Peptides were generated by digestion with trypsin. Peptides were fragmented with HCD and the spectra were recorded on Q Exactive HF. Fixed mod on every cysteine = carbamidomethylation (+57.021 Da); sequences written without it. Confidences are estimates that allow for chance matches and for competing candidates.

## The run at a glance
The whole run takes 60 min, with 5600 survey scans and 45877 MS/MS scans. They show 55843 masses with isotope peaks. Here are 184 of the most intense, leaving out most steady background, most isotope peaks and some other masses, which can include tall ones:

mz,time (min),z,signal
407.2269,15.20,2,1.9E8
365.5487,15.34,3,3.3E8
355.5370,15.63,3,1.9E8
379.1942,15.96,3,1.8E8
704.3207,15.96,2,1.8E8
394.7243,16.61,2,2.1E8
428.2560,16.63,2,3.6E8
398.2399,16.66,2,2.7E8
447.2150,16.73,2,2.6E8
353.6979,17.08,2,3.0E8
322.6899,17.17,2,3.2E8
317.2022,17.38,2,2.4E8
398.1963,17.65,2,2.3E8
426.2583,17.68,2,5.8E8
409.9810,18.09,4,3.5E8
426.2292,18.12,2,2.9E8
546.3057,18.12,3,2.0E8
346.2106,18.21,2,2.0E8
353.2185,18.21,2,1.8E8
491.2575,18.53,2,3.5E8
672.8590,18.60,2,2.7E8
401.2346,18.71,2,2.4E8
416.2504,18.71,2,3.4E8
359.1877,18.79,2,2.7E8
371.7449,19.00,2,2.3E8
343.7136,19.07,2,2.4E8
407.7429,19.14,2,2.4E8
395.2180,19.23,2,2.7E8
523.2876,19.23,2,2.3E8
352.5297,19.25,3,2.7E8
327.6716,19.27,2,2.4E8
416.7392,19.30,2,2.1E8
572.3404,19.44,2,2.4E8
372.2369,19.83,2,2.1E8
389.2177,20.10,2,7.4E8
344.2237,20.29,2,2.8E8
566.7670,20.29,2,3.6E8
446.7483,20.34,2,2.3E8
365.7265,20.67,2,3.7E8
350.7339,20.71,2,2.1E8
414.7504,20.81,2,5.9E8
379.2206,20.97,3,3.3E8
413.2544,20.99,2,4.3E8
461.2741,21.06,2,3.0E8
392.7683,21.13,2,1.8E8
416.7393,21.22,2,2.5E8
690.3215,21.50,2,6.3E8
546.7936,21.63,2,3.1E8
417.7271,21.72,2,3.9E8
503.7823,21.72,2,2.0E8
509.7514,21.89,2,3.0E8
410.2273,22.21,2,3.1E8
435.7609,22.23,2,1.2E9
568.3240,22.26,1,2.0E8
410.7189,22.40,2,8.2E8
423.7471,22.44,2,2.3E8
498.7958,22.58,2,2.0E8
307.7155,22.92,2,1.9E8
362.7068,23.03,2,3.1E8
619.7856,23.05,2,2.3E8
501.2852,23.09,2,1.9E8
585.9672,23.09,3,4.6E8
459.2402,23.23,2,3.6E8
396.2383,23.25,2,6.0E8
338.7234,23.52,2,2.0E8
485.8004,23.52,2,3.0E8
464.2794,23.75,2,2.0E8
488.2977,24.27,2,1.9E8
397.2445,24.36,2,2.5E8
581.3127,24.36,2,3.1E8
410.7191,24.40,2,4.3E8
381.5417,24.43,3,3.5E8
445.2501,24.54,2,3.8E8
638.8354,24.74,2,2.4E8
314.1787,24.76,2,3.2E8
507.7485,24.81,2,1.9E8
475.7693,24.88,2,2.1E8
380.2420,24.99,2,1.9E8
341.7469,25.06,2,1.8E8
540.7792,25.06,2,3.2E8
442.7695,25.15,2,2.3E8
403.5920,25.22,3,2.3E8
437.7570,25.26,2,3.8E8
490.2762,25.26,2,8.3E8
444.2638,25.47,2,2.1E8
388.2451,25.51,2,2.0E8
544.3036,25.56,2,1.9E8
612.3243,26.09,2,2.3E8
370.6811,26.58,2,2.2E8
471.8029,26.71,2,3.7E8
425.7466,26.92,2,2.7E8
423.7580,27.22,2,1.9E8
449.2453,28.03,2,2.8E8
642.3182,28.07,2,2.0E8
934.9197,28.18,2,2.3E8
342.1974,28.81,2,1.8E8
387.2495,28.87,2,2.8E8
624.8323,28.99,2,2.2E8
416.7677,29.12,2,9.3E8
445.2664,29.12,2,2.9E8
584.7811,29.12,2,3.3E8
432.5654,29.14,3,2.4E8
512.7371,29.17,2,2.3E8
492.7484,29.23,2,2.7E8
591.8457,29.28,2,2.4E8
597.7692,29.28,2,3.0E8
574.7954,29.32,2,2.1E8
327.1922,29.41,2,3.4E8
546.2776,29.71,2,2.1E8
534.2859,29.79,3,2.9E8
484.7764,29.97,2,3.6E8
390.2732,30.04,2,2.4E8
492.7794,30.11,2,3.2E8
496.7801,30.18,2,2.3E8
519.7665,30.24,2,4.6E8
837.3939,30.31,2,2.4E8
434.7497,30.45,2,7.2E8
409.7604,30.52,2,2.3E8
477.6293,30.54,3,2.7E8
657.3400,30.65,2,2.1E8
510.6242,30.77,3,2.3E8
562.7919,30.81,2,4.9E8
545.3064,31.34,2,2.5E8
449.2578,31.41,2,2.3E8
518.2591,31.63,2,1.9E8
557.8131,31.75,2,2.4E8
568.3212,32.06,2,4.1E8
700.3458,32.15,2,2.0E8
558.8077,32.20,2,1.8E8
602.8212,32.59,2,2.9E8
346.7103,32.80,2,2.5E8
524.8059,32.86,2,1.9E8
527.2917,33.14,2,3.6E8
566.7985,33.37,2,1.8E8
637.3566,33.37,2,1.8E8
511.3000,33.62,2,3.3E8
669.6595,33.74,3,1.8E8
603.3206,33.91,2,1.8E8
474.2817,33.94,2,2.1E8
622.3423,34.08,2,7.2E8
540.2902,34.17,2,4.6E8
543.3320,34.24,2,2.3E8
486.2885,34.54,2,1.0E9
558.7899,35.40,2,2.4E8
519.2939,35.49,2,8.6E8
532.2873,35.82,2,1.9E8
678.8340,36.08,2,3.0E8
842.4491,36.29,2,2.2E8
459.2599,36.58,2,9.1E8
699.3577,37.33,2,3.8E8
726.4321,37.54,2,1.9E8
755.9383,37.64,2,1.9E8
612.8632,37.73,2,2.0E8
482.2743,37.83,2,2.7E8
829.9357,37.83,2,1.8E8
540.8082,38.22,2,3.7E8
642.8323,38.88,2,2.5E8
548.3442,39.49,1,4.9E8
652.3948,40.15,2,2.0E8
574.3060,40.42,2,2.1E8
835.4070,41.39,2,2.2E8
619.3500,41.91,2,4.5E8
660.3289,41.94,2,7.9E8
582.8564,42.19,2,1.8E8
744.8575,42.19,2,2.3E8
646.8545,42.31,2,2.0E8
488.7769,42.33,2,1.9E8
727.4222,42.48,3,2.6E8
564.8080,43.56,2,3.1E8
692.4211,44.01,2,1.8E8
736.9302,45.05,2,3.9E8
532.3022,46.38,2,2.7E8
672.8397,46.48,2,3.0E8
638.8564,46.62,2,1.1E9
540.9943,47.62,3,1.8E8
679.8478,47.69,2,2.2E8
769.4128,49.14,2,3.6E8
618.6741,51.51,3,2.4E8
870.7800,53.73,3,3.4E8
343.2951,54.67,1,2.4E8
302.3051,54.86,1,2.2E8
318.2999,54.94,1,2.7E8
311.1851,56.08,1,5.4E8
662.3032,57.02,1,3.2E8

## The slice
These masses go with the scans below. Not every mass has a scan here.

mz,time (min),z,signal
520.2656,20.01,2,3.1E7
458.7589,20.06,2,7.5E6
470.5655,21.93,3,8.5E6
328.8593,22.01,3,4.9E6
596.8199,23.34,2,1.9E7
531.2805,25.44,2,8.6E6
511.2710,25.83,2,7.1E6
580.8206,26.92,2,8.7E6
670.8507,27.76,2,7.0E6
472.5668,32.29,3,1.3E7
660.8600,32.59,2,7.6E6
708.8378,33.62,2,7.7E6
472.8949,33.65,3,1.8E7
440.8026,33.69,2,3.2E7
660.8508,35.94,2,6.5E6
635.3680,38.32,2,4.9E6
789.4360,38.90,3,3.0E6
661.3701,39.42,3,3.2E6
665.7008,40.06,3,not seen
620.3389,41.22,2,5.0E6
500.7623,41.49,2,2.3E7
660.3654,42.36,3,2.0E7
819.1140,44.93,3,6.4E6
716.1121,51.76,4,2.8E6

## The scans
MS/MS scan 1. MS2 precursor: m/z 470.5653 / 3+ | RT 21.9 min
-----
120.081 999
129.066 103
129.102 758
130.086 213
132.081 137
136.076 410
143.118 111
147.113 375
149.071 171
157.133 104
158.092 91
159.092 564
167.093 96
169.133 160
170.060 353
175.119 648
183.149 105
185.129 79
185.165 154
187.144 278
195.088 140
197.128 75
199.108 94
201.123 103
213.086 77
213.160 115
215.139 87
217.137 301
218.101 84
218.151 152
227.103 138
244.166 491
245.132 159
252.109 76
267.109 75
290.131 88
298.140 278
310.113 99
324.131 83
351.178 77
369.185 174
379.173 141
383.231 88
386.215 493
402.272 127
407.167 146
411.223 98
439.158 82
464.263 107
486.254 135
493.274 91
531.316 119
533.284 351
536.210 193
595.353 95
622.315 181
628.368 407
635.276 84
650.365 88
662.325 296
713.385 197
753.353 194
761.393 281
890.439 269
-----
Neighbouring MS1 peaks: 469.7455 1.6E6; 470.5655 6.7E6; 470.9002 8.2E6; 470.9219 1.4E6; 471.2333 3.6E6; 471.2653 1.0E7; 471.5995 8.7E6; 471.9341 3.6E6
Peak assignments: 175.119 is y1 +R; 386.215 is y3 +PN; 533.284 is y4 +F; 662.325 is y5 +E; 761.393 is y6 +V; 890.439 is y7 +E; 158.092 is y1-NH3; 369.185 is y3-NH3; 183.149 is a2; 310.113 is DGH internal; 324.131 is GHE internal; 407.167 is PDGH internal; 439.158 is DGHE internal; 536.210 is PDGHE internal; 635.276 is PDGHEV internal; 120.081 is immonium F
Interpretation: LPDGHEVEFPNR, 0.99

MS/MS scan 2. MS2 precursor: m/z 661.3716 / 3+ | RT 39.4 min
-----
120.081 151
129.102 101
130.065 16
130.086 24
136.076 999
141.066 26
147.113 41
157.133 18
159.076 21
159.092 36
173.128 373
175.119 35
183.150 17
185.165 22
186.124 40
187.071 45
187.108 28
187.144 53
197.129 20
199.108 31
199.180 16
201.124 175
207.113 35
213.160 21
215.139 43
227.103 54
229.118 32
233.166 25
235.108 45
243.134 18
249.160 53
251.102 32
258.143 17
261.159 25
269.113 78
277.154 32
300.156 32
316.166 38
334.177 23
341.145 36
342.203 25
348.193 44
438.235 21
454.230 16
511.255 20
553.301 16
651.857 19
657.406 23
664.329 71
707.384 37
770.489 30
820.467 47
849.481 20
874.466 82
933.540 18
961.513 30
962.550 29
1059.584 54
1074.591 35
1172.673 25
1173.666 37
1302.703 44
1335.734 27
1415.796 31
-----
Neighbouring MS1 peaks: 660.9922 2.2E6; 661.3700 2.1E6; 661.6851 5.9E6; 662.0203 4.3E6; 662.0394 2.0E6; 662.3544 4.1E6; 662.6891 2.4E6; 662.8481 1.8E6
Peak assignments: 147.113 is y1 +K; 438.235 is y3 +YQ; 664.329 is y5 +PE; 874.466 is y7 +PL; 1059.584 is y9 +GK; 1172.673 is y10 +I; 1335.734 is y11 +Y; 201.124 is b2 +SL; 129.102 is y1-H2O; 130.086 is y1-NH3; 258.143 is y2-NH3; 173.128 is a2; 185.165 is LV-CO internal; 186.124 is GK internal; 187.108 is VS internal; 199.108 is PE-CO internal; 207.113 is SF-CO internal; 213.160 is LV internal; 227.103 is PE internal; 233.166 is FI-CO internal; 235.108 is SF internal; 249.160 is IY-CO internal; 261.159 is FI internal; 277.154 is IY internal; 316.166 is VSF-H2O internal; 334.177 is VSF internal; 348.193 is SFI internal; 511.255 is SFIY internal; 120.081 is immonium F; 136.076 is immonium Y
Interpretation: SLVSFIYIGKPLPEYQK, 0.95

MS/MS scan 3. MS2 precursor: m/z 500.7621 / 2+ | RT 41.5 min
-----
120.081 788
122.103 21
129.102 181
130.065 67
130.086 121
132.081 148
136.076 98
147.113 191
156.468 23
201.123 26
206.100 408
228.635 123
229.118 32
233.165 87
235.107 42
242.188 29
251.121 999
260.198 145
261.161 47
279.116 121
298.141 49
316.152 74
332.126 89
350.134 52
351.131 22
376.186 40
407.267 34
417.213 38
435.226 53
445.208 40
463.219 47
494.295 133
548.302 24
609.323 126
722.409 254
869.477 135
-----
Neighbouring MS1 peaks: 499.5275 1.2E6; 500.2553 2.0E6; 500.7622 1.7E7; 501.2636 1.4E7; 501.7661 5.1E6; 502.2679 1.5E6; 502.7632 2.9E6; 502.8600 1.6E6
Peak assignments: 147.113 is y1 +K; 260.198 is y2 +I; 494.295 is y4 +FS; 609.323 is y5 +D; 722.409 is y6 +I; 869.477 is y7 +F; 279.116 is b2 +MF; 129.102 is y1-H2O; 130.086 is y1-NH3; 242.188 is y2-H2O; 251.121 is a2; 201.123 is SI internal; 229.118 is ID internal; 233.165 is FI-CO internal; 235.107 is FS internal; 261.161 is FI internal; 332.126 is DFS-H2O internal; 350.134 is DFS internal; 376.186 is FID internal; 463.219 is IDFS internal; 120.081 is immonium F
Interpretation: MFIDFSIK, 0.98

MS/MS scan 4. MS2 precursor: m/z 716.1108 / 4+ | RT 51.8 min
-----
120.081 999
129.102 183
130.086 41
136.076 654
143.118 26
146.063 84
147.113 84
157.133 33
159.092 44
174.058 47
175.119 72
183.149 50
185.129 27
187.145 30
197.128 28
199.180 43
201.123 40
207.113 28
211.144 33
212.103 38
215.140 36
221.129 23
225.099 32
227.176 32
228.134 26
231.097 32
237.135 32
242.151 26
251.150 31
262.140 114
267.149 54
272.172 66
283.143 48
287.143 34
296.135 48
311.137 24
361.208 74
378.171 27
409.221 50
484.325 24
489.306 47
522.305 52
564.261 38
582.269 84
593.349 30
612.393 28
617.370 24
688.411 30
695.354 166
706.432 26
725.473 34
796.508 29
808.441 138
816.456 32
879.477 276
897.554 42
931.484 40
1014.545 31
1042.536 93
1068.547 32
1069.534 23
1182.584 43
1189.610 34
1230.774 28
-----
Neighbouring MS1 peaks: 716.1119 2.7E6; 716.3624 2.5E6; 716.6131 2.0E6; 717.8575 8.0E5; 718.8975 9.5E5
Peak assignments: 147.113 is y1 +K; 262.140 is y2 +D; 361.208 is y3 +V; 489.306 is y4 +K; 617.370 is y5 +Q; 816.456 is y7 +QA; 931.484 is y8 +D; 1068.547 is y9 +H; 1182.584 is y10 +N; 174.058 is b1 +[+42.0106]-M; 287.143 is b2 +I; 582.269 is b5 +ASH; 695.354 is b6 +L; 808.441 is b7 +L; 879.477 is b8 +A; 1042.536 is b9 +Y; 1189.610 is b10 +F; 129.102 is y1-H2O; 130.086 is y1-NH3; 564.261 is b5-H2O; 146.063 is a1; 1014.545 is a9; 157.133 is IA-CO internal; 185.129 is IA internal; 199.180 is LL-CO internal; 225.099 is SH internal; 227.176 is LL internal; 228.134 is LN internal; 231.097 is TE internal; 251.150 is HL internal; 283.143 is YF-CO internal; 296.135 is ASH internal; 311.137 is YF internal; 409.221 is IASH internal; 120.081 is immonium F; 136.076 is immonium Y
Interpretation: [+42.0106]-MIASHLLAYFFTELNHDQAQKVDK, 0.99

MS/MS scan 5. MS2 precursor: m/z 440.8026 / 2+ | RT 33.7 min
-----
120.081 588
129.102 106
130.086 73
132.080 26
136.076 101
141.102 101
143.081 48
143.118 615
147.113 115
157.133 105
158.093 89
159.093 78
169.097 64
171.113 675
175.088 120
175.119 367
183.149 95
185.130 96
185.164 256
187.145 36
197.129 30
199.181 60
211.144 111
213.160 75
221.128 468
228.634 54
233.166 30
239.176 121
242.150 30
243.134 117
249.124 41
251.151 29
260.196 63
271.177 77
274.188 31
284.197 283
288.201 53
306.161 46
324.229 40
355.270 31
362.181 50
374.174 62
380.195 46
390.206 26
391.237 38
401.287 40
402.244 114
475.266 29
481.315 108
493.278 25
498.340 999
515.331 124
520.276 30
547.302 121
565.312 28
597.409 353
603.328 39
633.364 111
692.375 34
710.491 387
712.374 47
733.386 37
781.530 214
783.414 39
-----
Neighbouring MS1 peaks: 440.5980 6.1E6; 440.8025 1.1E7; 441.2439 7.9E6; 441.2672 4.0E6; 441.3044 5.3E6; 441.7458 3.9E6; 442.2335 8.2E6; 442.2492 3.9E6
Peak assignments: 175.119 is y1 +R; 288.201 is y2 +L; 401.287 is y3 +I; 498.340 is y4 +P; 597.409 is y5 +V; 710.491 is y6 +I; 781.530 is y7 +A; 171.113 is b2 +VA; 284.197 is b3 +I; 158.093 is y1-NH3; 271.177 is y2-NH3; 481.315 is y4-NH3; 143.118 is a2; 157.133 is AI-CO internal; 183.149 is PI-CO internal; 185.130 is AI internal; 185.164 is IV-CO internal; 197.129 is VP internal; 211.144 is PI internal; 213.160 is IV internal; 324.229 is PIL internal
Interpretation: VAIVPILR, 0.99
Likely interfering peptide: ELHLQALIQVR, charge 3, m/z 440.60; its peaks: 243.134 is b2; 274.188 is y2; 380.195 is b3; 402.244 is y3; 493.278 is b4; 515.331 is y4; 692.375 is b6

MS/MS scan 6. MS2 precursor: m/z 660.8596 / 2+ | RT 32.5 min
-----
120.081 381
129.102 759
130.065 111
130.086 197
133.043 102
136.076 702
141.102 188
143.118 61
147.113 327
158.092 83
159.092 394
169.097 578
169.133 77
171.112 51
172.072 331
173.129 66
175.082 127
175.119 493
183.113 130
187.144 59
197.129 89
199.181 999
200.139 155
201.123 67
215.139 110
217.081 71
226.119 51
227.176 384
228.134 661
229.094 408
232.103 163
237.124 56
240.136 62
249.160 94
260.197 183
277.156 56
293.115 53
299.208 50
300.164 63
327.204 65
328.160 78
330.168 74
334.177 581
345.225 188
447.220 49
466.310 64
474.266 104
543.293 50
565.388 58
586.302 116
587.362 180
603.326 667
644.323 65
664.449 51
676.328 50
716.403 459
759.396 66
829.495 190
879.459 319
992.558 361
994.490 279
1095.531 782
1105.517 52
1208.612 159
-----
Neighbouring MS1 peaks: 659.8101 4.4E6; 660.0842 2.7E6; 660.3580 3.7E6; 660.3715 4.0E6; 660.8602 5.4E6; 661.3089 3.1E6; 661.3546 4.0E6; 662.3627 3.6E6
Peak assignments: 175.119 is y1 +R; 603.326 is y5; 716.403 is y6 +L; 829.495 is y7 +I; 992.558 is y8 +Y; 172.072 is b2 +NG; 229.094 is b3 +G; 328.160 is b4 +V; 158.092 is y1-NH3; 586.302 is b6-H2O; 136.076 is immonium Y
Interpretation: NGGVYILPPYAR isolated at M+1, 0.99

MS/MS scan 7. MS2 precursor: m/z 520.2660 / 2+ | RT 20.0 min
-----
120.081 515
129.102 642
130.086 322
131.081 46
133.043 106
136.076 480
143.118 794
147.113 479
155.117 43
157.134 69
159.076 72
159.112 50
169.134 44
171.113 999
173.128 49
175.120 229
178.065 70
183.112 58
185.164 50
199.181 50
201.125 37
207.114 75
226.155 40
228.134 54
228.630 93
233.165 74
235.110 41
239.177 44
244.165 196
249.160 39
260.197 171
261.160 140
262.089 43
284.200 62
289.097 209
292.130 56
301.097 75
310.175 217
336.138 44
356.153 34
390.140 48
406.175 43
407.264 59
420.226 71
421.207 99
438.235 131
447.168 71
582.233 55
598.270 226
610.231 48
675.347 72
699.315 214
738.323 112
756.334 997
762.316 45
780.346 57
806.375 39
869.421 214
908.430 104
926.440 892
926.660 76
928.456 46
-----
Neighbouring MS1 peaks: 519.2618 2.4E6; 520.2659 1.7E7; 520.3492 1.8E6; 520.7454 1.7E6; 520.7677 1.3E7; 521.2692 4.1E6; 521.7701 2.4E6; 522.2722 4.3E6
Peak assignments: 147.113 is y1 +K; 310.175 is y2 +Y; 438.235 is y3 +Q; 598.270 is y4 +C; 699.315 is y5 +T; 756.334 is y6 +G; 869.421 is y7 +L; 926.440 is y8 +G; 171.113 is b2 +IG; 284.200 is b3 +L; 129.102 is y1-H2O; 130.086 is y1-NH3; 420.226 is y3-H2O; 421.207 is y3-NH3; 738.323 is y6-H2O; 908.430 is y8-H2O; 143.118 is a2; 131.081 is GT-CO internal; 159.076 is GT internal; 228.134 is GLG internal; 289.097 is CQ internal; 292.130 is QY internal; 447.168 is GTCQ internal; 133.043 is immonium C(cam); 136.076 is immonium Y
Interpretation: IGLGTCQYK, 0.99

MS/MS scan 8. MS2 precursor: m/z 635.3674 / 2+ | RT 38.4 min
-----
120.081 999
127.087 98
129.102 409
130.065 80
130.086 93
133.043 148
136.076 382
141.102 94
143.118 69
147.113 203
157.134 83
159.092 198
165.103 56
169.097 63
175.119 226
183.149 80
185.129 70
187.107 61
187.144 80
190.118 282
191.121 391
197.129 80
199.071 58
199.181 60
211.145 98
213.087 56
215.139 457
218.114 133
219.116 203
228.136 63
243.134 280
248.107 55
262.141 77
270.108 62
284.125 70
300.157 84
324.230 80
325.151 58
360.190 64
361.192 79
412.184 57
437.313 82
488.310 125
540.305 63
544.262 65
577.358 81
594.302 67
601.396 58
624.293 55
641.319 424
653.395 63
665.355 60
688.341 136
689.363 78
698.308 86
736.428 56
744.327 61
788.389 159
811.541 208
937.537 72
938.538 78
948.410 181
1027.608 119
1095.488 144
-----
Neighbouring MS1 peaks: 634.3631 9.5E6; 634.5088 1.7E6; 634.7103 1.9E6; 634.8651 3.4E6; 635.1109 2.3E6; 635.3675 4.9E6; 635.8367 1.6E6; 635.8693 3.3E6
Peak assignments: 147.113 is y1 +K; 262.141 is y2 +D; 488.310 is y4 +LI; 601.396 is y5 +I; 811.541 is y7 +PL; 1027.608 is y9 +TD; 243.134 is b2 +LE; 129.102 is y1-H2O; 130.086 is y1-NH3; 215.139 is a2
Interpretation: LETDPLILIDK, 0.99

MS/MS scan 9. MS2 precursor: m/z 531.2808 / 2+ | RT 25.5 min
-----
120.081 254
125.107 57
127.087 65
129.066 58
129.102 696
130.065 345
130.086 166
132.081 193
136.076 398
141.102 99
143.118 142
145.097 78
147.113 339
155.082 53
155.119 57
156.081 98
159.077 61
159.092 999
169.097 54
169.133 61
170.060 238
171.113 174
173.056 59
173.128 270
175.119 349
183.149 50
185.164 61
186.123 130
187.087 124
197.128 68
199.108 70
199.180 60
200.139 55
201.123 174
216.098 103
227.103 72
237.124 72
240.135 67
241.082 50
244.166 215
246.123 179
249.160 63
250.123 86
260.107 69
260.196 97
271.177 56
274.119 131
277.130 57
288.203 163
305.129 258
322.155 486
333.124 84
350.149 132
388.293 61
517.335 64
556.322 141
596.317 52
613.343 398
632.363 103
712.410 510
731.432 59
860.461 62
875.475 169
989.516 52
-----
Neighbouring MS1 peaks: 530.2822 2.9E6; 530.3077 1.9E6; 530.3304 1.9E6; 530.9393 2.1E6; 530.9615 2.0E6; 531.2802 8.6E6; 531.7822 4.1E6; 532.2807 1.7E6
Peak assignments: 175.119 is y1 +R; 556.322 is y5; 613.343 is y6 +G; 712.410 is y7 +V; 875.475 is y8 +Y; 350.149 is b2 +WY; 596.317 is y6-NH3; 322.155 is a2; 136.076 is immonium Y; 159.092 is immonium W
Interpretation: WYVGPGVQR, 0.99
Likely interfering peptide: LSWSQEEVDEKLK, charge 3, m/z 530.94; its peaks: 147.113 is y1; 201.123 is b2; 260.196 is y2; 388.293 is y3; 517.335 is y4; 632.363 is y5; 731.432 is y6; 989.516 is y8

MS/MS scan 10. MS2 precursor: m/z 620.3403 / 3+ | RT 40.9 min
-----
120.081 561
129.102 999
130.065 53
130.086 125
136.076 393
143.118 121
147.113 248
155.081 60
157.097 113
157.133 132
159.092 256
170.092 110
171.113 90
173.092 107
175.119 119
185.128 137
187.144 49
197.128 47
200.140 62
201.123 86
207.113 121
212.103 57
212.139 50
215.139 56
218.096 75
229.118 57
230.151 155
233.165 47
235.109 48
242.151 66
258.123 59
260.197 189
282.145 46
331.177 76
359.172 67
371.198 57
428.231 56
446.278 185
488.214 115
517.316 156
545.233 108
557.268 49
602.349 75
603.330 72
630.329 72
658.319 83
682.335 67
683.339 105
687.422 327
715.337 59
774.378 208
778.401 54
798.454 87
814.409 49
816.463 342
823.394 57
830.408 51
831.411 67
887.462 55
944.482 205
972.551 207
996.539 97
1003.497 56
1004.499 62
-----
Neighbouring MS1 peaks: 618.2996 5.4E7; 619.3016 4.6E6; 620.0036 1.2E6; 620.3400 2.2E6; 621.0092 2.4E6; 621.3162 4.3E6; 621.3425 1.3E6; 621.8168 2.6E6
Peak assignments: 147.113 is y1 +K; 260.197 is y2 +L; 446.278 is y3 +W; 517.316 is y4 +A; 687.422 is y6 +GL; 816.463 is y7 +E; 972.551 is y9 +GV; 230.151 is b2 +TK; 774.378 is b8; 887.462 is b9 +I; 944.482 is b10 +G; 129.102 is y1-H2O; 130.086 is y1-NH3; 798.454 is y7-H2O; 212.139 is b2-H2O; 143.118 is GI-CO internal; 155.081 is PG internal; 157.097 is GV internal; 157.133 is LA-CO internal; 171.113 is GI internal; 185.128 is LA internal; 201.123 is VE-CO internal; 212.103 is PGG internal; 229.118 is VE internal; 242.151 is GLA internal; 258.123 is AW internal; 359.172 is PGGF internal; 428.231 is GLAW internal; 488.214 is PGGFE internal; 545.233 is PGGFEG internal; 120.081 is immonium F; 159.092 is immonium W
Interpretation: TKPGGFEGIGVEGLAWLK, 0.99

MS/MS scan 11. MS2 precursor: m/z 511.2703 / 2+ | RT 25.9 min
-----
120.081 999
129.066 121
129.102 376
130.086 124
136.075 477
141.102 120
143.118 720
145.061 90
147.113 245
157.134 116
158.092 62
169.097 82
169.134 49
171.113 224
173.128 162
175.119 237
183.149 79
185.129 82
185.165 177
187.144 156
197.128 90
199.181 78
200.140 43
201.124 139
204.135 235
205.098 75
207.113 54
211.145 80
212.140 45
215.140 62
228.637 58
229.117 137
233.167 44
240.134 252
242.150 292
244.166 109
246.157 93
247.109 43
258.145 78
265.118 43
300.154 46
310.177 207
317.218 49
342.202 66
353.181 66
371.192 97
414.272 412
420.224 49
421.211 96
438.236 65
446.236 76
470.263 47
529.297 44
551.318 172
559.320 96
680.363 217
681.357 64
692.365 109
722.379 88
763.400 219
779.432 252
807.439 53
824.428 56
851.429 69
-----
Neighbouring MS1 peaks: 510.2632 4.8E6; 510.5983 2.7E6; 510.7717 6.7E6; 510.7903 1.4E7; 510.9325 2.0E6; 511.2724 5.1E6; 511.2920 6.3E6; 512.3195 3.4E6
Peak assignments: 175.119 is y1 +R; 246.157 is y2 +A; 446.236 is y4 +AE; 559.320 is y5 +L; 722.379 is y6 +Y; 851.429 is y7 +E; 171.113 is b2 +GL; 300.154 is b3 +E; 158.092 is y1-NH3; 353.181 is y6-NH3(2+); 143.118 is a2; 136.075 is immonium Y
Interpretation: GLEYLAEAR, 0.99

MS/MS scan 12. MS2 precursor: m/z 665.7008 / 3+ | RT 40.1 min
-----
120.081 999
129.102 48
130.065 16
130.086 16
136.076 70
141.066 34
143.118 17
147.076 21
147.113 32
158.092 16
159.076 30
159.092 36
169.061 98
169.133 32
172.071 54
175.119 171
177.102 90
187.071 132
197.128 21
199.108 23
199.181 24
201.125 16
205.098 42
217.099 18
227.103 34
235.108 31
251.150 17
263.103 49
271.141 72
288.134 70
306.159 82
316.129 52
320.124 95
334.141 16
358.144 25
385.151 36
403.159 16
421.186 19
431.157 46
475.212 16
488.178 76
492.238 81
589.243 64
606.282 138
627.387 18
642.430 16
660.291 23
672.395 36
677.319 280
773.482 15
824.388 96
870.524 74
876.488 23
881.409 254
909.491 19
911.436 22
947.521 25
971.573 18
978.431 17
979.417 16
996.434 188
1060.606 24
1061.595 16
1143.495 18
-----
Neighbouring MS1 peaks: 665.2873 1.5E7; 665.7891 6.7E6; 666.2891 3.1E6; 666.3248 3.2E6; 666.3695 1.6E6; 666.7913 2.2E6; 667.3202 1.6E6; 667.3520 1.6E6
Peak assignments: 175.119 is y1 +R; 642.430 is y5; 870.524 is y7 +PM; 971.573 is y8 +T; 251.150 is b2 +HL; 911.436 is b10; 158.092 is y1-NH3
Interpretation: HLGM[+15.9949]IAGGTGITPMLQLIR, 0.90
Likely interfering peptide: NGVLAGFPLDSLK, charge 2, m/z 665.87; its peaks: 147.113 is y1; 172.071 is b2; 271.141 is b3; 672.395 is y6; 876.488 is y8; 947.521 is y9; 1060.606 is y10

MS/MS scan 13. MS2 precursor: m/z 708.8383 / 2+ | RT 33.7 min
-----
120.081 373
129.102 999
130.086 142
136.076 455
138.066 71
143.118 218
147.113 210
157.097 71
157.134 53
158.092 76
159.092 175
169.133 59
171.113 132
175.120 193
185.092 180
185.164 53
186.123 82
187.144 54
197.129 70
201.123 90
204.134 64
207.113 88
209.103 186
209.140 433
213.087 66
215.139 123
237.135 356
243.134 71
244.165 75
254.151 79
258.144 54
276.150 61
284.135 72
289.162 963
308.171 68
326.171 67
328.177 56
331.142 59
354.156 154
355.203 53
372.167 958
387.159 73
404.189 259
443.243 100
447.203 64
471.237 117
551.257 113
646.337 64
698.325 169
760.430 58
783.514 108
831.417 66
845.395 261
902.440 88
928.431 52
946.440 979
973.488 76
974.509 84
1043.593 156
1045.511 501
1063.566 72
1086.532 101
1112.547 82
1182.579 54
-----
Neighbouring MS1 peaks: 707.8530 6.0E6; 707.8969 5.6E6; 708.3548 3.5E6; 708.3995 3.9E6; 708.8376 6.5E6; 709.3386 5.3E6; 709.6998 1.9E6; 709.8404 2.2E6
Peak assignments: 175.120 is y1 +R; 289.162 is y3 +GG; 404.189 is y4 +N[+0.9840]; 551.257 is y5 +F; 698.325 is y6 +F; 845.395 is y7 +F; 946.440 is y8 +T; 1045.511 is y9 +V; 1182.579 is y10 +H; 372.167 is b3 +YAH; 471.237 is b4 +V; 158.092 is y1-NH3; 387.159 is y4-NH3; 928.431 is y8-H2O; 354.156 is b3-H2O; 207.113 is a2; 443.243 is a4; 201.123 is VT internal; 209.103 is AH internal; 209.140 is HV-CO internal; 237.135 is HV internal; 308.171 is AHV internal; 120.081 is immonium F; 136.076 is immonium Y
Interpretation: YAHVTFFFN[+0.9840]GGR, 0.99

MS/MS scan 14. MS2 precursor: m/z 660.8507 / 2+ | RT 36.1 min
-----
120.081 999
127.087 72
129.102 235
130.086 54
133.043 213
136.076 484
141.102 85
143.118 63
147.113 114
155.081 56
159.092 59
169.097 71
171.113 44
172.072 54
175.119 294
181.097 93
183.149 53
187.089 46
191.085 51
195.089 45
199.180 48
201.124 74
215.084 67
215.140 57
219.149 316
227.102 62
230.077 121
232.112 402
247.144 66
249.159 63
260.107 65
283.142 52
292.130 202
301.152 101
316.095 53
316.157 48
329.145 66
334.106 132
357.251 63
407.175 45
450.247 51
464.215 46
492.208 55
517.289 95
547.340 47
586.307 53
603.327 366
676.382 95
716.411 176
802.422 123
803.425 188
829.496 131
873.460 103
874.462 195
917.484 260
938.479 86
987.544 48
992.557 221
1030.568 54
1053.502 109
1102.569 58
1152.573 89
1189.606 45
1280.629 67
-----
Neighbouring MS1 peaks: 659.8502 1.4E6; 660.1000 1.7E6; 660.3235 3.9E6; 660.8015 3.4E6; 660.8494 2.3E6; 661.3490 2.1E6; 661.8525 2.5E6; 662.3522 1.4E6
Peak assignments: 175.119 is y1 +R; 603.327 is y5; 716.411 is y6 +L; 829.496 is y7 +I; 992.557 is y8 +Y; 230.077 is b3 +N[+0.9840]GG; 329.145 is b4 +V; 492.208 is b5 +Y; 301.152 is a4; 464.215 is a5; 136.076 is immonium Y
Interpretation: N[+0.9840]GGVYILPPYAR, 0.90

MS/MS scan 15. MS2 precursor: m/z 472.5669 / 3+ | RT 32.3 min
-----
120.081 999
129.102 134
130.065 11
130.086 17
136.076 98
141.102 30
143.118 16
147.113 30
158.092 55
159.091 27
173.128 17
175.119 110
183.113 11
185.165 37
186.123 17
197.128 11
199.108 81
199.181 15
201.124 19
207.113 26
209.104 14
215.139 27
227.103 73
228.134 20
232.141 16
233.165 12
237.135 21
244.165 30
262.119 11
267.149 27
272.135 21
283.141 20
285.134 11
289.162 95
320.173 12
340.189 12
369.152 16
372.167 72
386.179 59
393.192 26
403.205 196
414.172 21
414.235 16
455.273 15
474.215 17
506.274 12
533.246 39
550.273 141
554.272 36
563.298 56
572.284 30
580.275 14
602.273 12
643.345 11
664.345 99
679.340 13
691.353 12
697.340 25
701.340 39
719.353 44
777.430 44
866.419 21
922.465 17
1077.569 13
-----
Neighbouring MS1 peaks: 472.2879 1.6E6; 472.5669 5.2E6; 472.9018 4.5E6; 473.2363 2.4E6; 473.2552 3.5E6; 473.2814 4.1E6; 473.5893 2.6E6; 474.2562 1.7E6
Relative to scan 13, this peptide measures about 0.98 Da lighter. The peaks in common include that scan's b3, y1 and y3. Shifted by that mass: scan 13's y4 to 403.205, y5 to 550.273, y6 to 697.340.
Peak assignments: 175.119 is y1 +R; 232.141 is y2 +G; 289.162 is y3 +G; 403.205 is y4 +N; 550.273 is y5 +F; 697.340 is y6 +F; 372.167 is b3 +YAH; 572.284 is b5 +VT; 719.353 is b6 +F; 866.419 is b7 +F; 158.092 is y1-NH3; 272.135 is y3-NH3; 386.179 is y4-NH3; 533.246 is y5-NH3; 554.272 is b5-H2O; 701.340 is b6-H2O; 207.113 is a2; 691.353 is a6; 173.128 is VT-CO internal; 183.113 is VT-H2O internal; 201.124 is VT internal; 209.104 is AH internal; 237.135 is HV internal; 262.119 is FN internal; 120.081 is immonium F; 136.076 is immonium Y
Interpretation: YAHVTFFFNGGR, 0.99

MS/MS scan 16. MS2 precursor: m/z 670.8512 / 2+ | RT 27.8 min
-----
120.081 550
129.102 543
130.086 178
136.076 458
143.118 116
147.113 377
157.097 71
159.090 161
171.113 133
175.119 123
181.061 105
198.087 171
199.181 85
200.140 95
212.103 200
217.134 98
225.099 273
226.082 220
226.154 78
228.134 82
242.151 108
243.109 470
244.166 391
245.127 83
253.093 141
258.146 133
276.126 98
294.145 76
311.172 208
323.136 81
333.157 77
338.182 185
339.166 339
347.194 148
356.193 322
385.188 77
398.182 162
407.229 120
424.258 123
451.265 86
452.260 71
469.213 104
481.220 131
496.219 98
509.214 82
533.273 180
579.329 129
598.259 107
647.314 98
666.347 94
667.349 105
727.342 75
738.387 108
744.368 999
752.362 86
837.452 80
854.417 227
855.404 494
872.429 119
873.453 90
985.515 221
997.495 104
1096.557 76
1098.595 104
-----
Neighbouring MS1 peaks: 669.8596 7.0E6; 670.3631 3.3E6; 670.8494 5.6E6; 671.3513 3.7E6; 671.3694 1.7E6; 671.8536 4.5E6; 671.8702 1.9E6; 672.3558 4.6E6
Peak assignments: 147.113 is y1 +K; 347.194 is y3 +AE; 533.273 is y4 +W; 647.314 is y5 +N; 744.368 is y6 +P; 872.429 is y7 +Q; 985.515 is y8 +I; 1098.595 is y9 +L; 243.109 is b2 +QN; 356.193 is b3 +L; 129.102 is y1-H2O; 130.086 is y1-NH3; 258.146 is y2-H2O; 727.342 is y6-NH3; 854.417 is y7-H2O; 855.404 is y7-NH3; 225.099 is b2-H2O; 226.082 is b2-NH3; 338.182 is b3-H2O; 339.166 is b3-NH3; 451.265 is b4-H2O; 579.329 is b5-H2O; 200.140 is NL-CO internal; 212.103 is PN internal; 228.134 is NL internal; 242.151 is IQ internal; 398.182 is PNW internal; 598.259 is PNWAE internal; 159.090 is immonium W
Interpretation: QNLIQPNWAEK, 0.70; else QNLLQPNWAEK, 0.30
The I/L forms fit the peaks equally well.

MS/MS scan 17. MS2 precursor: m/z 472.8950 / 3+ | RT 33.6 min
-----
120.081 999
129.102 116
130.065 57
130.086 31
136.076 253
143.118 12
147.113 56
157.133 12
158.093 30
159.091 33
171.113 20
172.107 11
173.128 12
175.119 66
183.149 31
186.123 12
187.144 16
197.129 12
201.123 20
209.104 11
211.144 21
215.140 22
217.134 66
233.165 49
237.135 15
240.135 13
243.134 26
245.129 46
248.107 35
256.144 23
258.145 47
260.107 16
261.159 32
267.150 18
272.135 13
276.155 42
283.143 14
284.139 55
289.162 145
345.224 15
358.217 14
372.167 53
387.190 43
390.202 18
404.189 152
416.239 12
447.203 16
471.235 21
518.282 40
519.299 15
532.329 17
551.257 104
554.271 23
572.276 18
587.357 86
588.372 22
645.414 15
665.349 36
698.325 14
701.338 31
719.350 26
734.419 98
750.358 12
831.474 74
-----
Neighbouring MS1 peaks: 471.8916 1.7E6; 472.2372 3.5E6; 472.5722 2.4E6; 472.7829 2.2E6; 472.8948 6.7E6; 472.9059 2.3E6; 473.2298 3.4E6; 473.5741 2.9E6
Same neutral mass as scan 13, at another charge and at about the same time. Recurring here: that scan's b3, b4, y1, y3, y4, y5 and y6.
Peak assignments: 175.119 is y1 +R; 289.162 is y3 +GG; 404.189 is y4 +N[+0.9840]; 551.257 is y5 +F; 698.325 is y6 +F; 372.167 is b3 +YAH; 471.235 is b4 +V; 719.350 is b6 +TF; 158.093 is y1-NH3; 272.135 is y3-NH3; 554.271 is b5-H2O; 701.338 is b6-H2O; 173.128 is VT-CO internal; 201.123 is VT internal; 209.104 is AH internal; 237.135 is HV internal; 120.081 is immonium F; 136.076 is immonium Y
Interpretation: YAHVTFFFN[+0.9840]GGR, 0.99

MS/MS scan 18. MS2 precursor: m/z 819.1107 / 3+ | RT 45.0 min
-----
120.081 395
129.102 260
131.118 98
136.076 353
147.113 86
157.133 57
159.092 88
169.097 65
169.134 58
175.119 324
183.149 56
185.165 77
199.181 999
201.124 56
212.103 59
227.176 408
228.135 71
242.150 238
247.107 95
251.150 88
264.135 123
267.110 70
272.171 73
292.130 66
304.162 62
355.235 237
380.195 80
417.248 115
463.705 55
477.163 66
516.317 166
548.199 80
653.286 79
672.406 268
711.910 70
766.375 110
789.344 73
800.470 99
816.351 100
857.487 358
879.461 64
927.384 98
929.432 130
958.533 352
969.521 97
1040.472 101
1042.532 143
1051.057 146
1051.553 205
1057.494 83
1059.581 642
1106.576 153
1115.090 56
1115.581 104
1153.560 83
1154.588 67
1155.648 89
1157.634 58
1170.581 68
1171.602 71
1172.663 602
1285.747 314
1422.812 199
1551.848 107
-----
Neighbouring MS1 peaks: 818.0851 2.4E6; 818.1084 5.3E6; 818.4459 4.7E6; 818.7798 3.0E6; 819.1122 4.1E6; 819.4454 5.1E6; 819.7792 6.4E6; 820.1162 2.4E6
Peak assignments: 175.119 is y1 +R; 304.162 is y2 +E; 417.248 is y3 +L; 516.317 is y4 +V; 672.406 is y6 +GV; 800.470 is y7 +Q; 857.487 is y8 +G; 958.533 is y9 +T; 1059.581 is y10 +T; 1172.663 is y11 +L; 1285.747 is y12 +L; 1422.812 is y13 +H; 711.910 is y13(2+); 1551.848 is y14 +E; 969.521 is y18(2+); 1051.057 is y19(2+) +Y; 1115.090 is y20(2+) +Q; 227.176 is b2 +IL; 355.235 is b3 +Q; 1170.581 is b10; 1155.648 is y11-NH3; 1042.532 is y19-NH3(2+); 1106.576 is y20-NH3(2+); 1153.560 is b10-NH3; 199.181 is a2; 242.150 is LQ internal; 251.150 is HL internal; 264.135 is QY-CO internal; 267.110 is EH internal; 292.130 is QY internal; 380.195 is LEH internal; 136.076 is immonium Y; 1051.553 is y19(2+) iso1
Interpretation: ILQYSDALEHLLTTGQGVVLER, 0.99

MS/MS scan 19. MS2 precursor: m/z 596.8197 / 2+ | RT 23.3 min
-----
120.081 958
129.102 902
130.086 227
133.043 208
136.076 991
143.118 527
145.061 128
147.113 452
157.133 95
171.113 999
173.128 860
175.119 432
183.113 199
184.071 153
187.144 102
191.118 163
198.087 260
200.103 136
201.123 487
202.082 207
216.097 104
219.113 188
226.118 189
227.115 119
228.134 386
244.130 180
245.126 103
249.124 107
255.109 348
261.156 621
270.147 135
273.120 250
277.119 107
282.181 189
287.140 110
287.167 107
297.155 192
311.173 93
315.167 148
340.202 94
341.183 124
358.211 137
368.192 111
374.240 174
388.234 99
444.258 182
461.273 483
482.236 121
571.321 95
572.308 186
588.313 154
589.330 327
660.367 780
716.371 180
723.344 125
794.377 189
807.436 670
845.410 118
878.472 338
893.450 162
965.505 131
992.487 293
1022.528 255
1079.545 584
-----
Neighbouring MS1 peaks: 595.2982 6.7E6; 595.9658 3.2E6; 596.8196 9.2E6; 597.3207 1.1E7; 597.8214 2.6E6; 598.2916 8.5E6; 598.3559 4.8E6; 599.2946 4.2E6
Peak assignments: 147.113 is y1 +K; 261.156 is y2 +N; 374.240 is y3 +L; 461.273 is y4 +S; 589.330 is y5 +Q; 660.367 is y6 +A; 807.436 is y7 +F; 878.472 is y8 +A; 965.505 is y9 +S; 1022.528 is y10 +G; 1079.545 is y11 +G; 171.113 is b2 +LG; 228.134 is b3 +G; 315.167 is b4 +S; 129.102 is y1-H2O; 130.086 is y1-NH3; 244.130 is y2-NH3; 571.321 is y5-H2O; 572.308 is y5-NH3; 297.155 is b4-H2O; 368.192 is b5-H2O; 143.118 is a2; 145.061 is GS internal; 173.128 is SL-CO internal; 183.113 is SL-H2O internal; 184.071 is GGS-H2O internal; 191.118 is AF-CO internal; 198.087 is QS-H2O internal; 200.103 is AQ internal; 201.123 is SL internal; 202.082 is GGS internal; 216.097 is QS internal; 219.113 is AF internal; 273.120 is GGSA internal; 120.081 is immonium F
Interpretation: LGGSAFAQSLNK, 0.99

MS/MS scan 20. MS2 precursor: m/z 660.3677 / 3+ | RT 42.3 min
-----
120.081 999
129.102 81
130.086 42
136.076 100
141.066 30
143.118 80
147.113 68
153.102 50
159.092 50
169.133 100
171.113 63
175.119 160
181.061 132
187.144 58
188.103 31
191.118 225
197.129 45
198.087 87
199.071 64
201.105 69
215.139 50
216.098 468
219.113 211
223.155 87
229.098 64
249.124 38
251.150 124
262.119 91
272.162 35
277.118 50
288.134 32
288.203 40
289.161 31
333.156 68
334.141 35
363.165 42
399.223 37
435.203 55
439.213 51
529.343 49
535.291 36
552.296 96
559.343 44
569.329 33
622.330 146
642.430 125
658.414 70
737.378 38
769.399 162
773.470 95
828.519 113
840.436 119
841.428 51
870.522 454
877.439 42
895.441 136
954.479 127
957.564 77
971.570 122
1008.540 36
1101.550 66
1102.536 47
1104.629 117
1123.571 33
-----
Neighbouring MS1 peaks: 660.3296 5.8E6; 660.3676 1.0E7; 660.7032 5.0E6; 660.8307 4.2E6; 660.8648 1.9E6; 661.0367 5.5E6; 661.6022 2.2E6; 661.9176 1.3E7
Relative to scan 12, the neutral mass is about 16.00 Da lighter. Recurring here: that scan's b2, y1, y5, y7 and y8. Moved by the same mass: that scan's b10 to 895.441.
Peak assignments: 175.119 is y1 +R; 288.203 is y2 +I; 529.343 is y4 +QL; 642.430 is y5 +L; 773.470 is y6 +M; 870.522 is y7 +P; 971.570 is y8 +T; 251.150 is b2 +HL; 439.213 is b4 +GM; 552.296 is b5 +I; 737.378 is b8 +AGG; 895.441 is b10 +TG; 877.439 is b10-H2O; 223.155 is a2; 272.162 is TGI internal
Interpretation: HLGMIAGGTGITPMLQLIR, 0.99
Likely interfering peptide: SQFEGIVADLIK, charge 2, m/z 660.36; its peaks: 147.113 is y1; 216.098 is b2; 363.165 is b3; 559.343 is y5; 658.414 is y6; 828.519 is y8; 957.564 is y9; 1104.629 is y10

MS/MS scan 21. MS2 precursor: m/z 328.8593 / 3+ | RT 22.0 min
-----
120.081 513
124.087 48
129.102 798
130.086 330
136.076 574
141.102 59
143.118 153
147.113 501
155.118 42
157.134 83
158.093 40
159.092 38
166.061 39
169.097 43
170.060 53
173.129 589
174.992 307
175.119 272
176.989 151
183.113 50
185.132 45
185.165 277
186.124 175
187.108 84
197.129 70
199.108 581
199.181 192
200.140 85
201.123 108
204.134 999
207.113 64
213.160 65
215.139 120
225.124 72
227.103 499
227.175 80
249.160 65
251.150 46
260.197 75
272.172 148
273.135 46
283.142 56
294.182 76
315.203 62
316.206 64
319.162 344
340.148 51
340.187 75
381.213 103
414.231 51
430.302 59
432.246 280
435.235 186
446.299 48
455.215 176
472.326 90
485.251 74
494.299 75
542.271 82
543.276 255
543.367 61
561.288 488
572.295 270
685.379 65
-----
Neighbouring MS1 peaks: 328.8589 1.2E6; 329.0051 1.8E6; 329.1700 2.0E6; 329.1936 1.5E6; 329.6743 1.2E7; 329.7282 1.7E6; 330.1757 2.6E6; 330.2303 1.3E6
Peak assignments: 175.119 is y1 +R; 272.172 is y2 +P; 435.235 is y3 +Y; 572.295 is y4 +H; 685.379 is y5 +I; 201.123 is b2 +SL; 158.093 is y1-NH3; 183.113 is b2-H2O; 173.129 is a2; 136.076 is immonium Y
Interpretation: SLVIHYPR, 0.99

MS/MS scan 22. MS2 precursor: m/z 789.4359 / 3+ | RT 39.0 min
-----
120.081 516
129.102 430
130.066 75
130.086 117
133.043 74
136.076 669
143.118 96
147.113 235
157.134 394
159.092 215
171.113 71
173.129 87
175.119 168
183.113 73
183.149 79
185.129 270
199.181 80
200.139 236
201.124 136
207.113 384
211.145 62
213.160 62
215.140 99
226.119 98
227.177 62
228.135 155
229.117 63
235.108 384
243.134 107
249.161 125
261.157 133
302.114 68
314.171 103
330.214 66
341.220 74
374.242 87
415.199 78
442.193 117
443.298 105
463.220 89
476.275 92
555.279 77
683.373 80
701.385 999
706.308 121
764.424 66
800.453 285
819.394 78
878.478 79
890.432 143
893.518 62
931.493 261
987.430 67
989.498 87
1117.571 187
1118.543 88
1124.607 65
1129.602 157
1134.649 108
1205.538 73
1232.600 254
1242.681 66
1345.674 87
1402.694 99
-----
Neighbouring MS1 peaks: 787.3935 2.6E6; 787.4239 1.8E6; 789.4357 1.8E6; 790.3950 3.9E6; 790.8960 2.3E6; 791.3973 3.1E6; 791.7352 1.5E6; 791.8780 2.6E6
Peak assignments: 147.113 is y1 +K; 374.242 is y3 +VQ; 764.424 is y6 +YLN; 878.478 is y7 +N; 1124.607 is y9 +FV; 1129.602 is b10; 1242.681 is b11 +I; 129.102 is y1-H2O; 130.086 is y1-NH3; 931.493 is b16-NH3(2+); 249.161 is a2; 120.081 is immonium F; 136.076 is immonium Y
Interpretation: IYLRPETAQGIFVNYLNVQK, 0.90

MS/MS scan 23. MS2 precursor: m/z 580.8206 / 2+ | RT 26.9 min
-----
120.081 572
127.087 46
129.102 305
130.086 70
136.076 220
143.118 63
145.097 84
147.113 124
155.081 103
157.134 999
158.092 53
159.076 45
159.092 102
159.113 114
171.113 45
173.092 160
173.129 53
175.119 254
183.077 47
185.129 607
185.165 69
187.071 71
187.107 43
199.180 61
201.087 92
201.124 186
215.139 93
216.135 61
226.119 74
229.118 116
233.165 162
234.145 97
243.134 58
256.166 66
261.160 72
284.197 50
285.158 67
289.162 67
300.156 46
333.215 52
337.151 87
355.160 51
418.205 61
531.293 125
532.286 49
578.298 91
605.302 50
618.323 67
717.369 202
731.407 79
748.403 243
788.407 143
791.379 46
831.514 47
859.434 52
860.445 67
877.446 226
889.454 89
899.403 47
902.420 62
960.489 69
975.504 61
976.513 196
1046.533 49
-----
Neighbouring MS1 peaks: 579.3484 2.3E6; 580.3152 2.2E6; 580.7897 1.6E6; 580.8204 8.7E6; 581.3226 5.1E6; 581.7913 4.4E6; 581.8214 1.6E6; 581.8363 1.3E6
Peak assignments: 147.113 is y1 +K; 234.145 is y2 +S; 333.215 is y3 +V; 578.298 is y5 +NM; 748.403 is y7 +GI; 877.446 is y8 +E; 976.513 is y9 +V; 185.129 is b2 +AL; 284.197 is b3 +V; 129.102 is y1-H2O; 130.086 is y1-NH3; 216.135 is y2-H2O; 859.434 is y8-H2O; 157.134 is a2; 285.158 is GIN internal; 300.156 is EGI internal
Interpretation: ALVEGINMVSK, 0.50; else AIVEGINMVSK, 0.50
The I/L forms fit the peaks equally well.

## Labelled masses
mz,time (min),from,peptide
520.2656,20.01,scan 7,IGLGTCQYK
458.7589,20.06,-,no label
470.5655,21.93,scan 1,LPDGHEVEFPNR
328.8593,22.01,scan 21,SLVIHYPR
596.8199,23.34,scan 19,LGGSAFAQSLNK
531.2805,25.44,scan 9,WYVGPGVQR
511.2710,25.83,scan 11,GLEYLAEAR
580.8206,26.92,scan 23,ALVEGINMVSK (I or L uncertain)
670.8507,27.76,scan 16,QNLIQPNWAEK (I or L uncertain)
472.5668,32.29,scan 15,YAHVTFFFNGGR
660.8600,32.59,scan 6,NGGVYILPPYAR isolated at M+1
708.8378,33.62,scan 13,YAHVTFFFN[+0.9840]GGR
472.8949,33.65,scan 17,YAHVTFFFN[+0.9840]GGR
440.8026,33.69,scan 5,VAIVPILR
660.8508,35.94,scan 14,N[+0.9840]GGVYILPPYAR
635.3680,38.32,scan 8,LETDPLILIDK
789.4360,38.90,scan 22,IYLRPETAQGIFVNYLNVQK
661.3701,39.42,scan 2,SLVSFIYIGKPLPEYQK
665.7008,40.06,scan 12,HLGM[+15.9949]IAGGTGITPMLQLIR
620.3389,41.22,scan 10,TKPGGFEGIGVEGLAWLK
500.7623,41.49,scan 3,MFIDFSIK
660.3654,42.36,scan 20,HLGMIAGGTGITPMLQLIR
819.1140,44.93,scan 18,ILQYSDALEHLLTTGQGVVLER
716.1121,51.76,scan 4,[+42.0106]-MIASHLLAYFFTELNHDQAQKVDK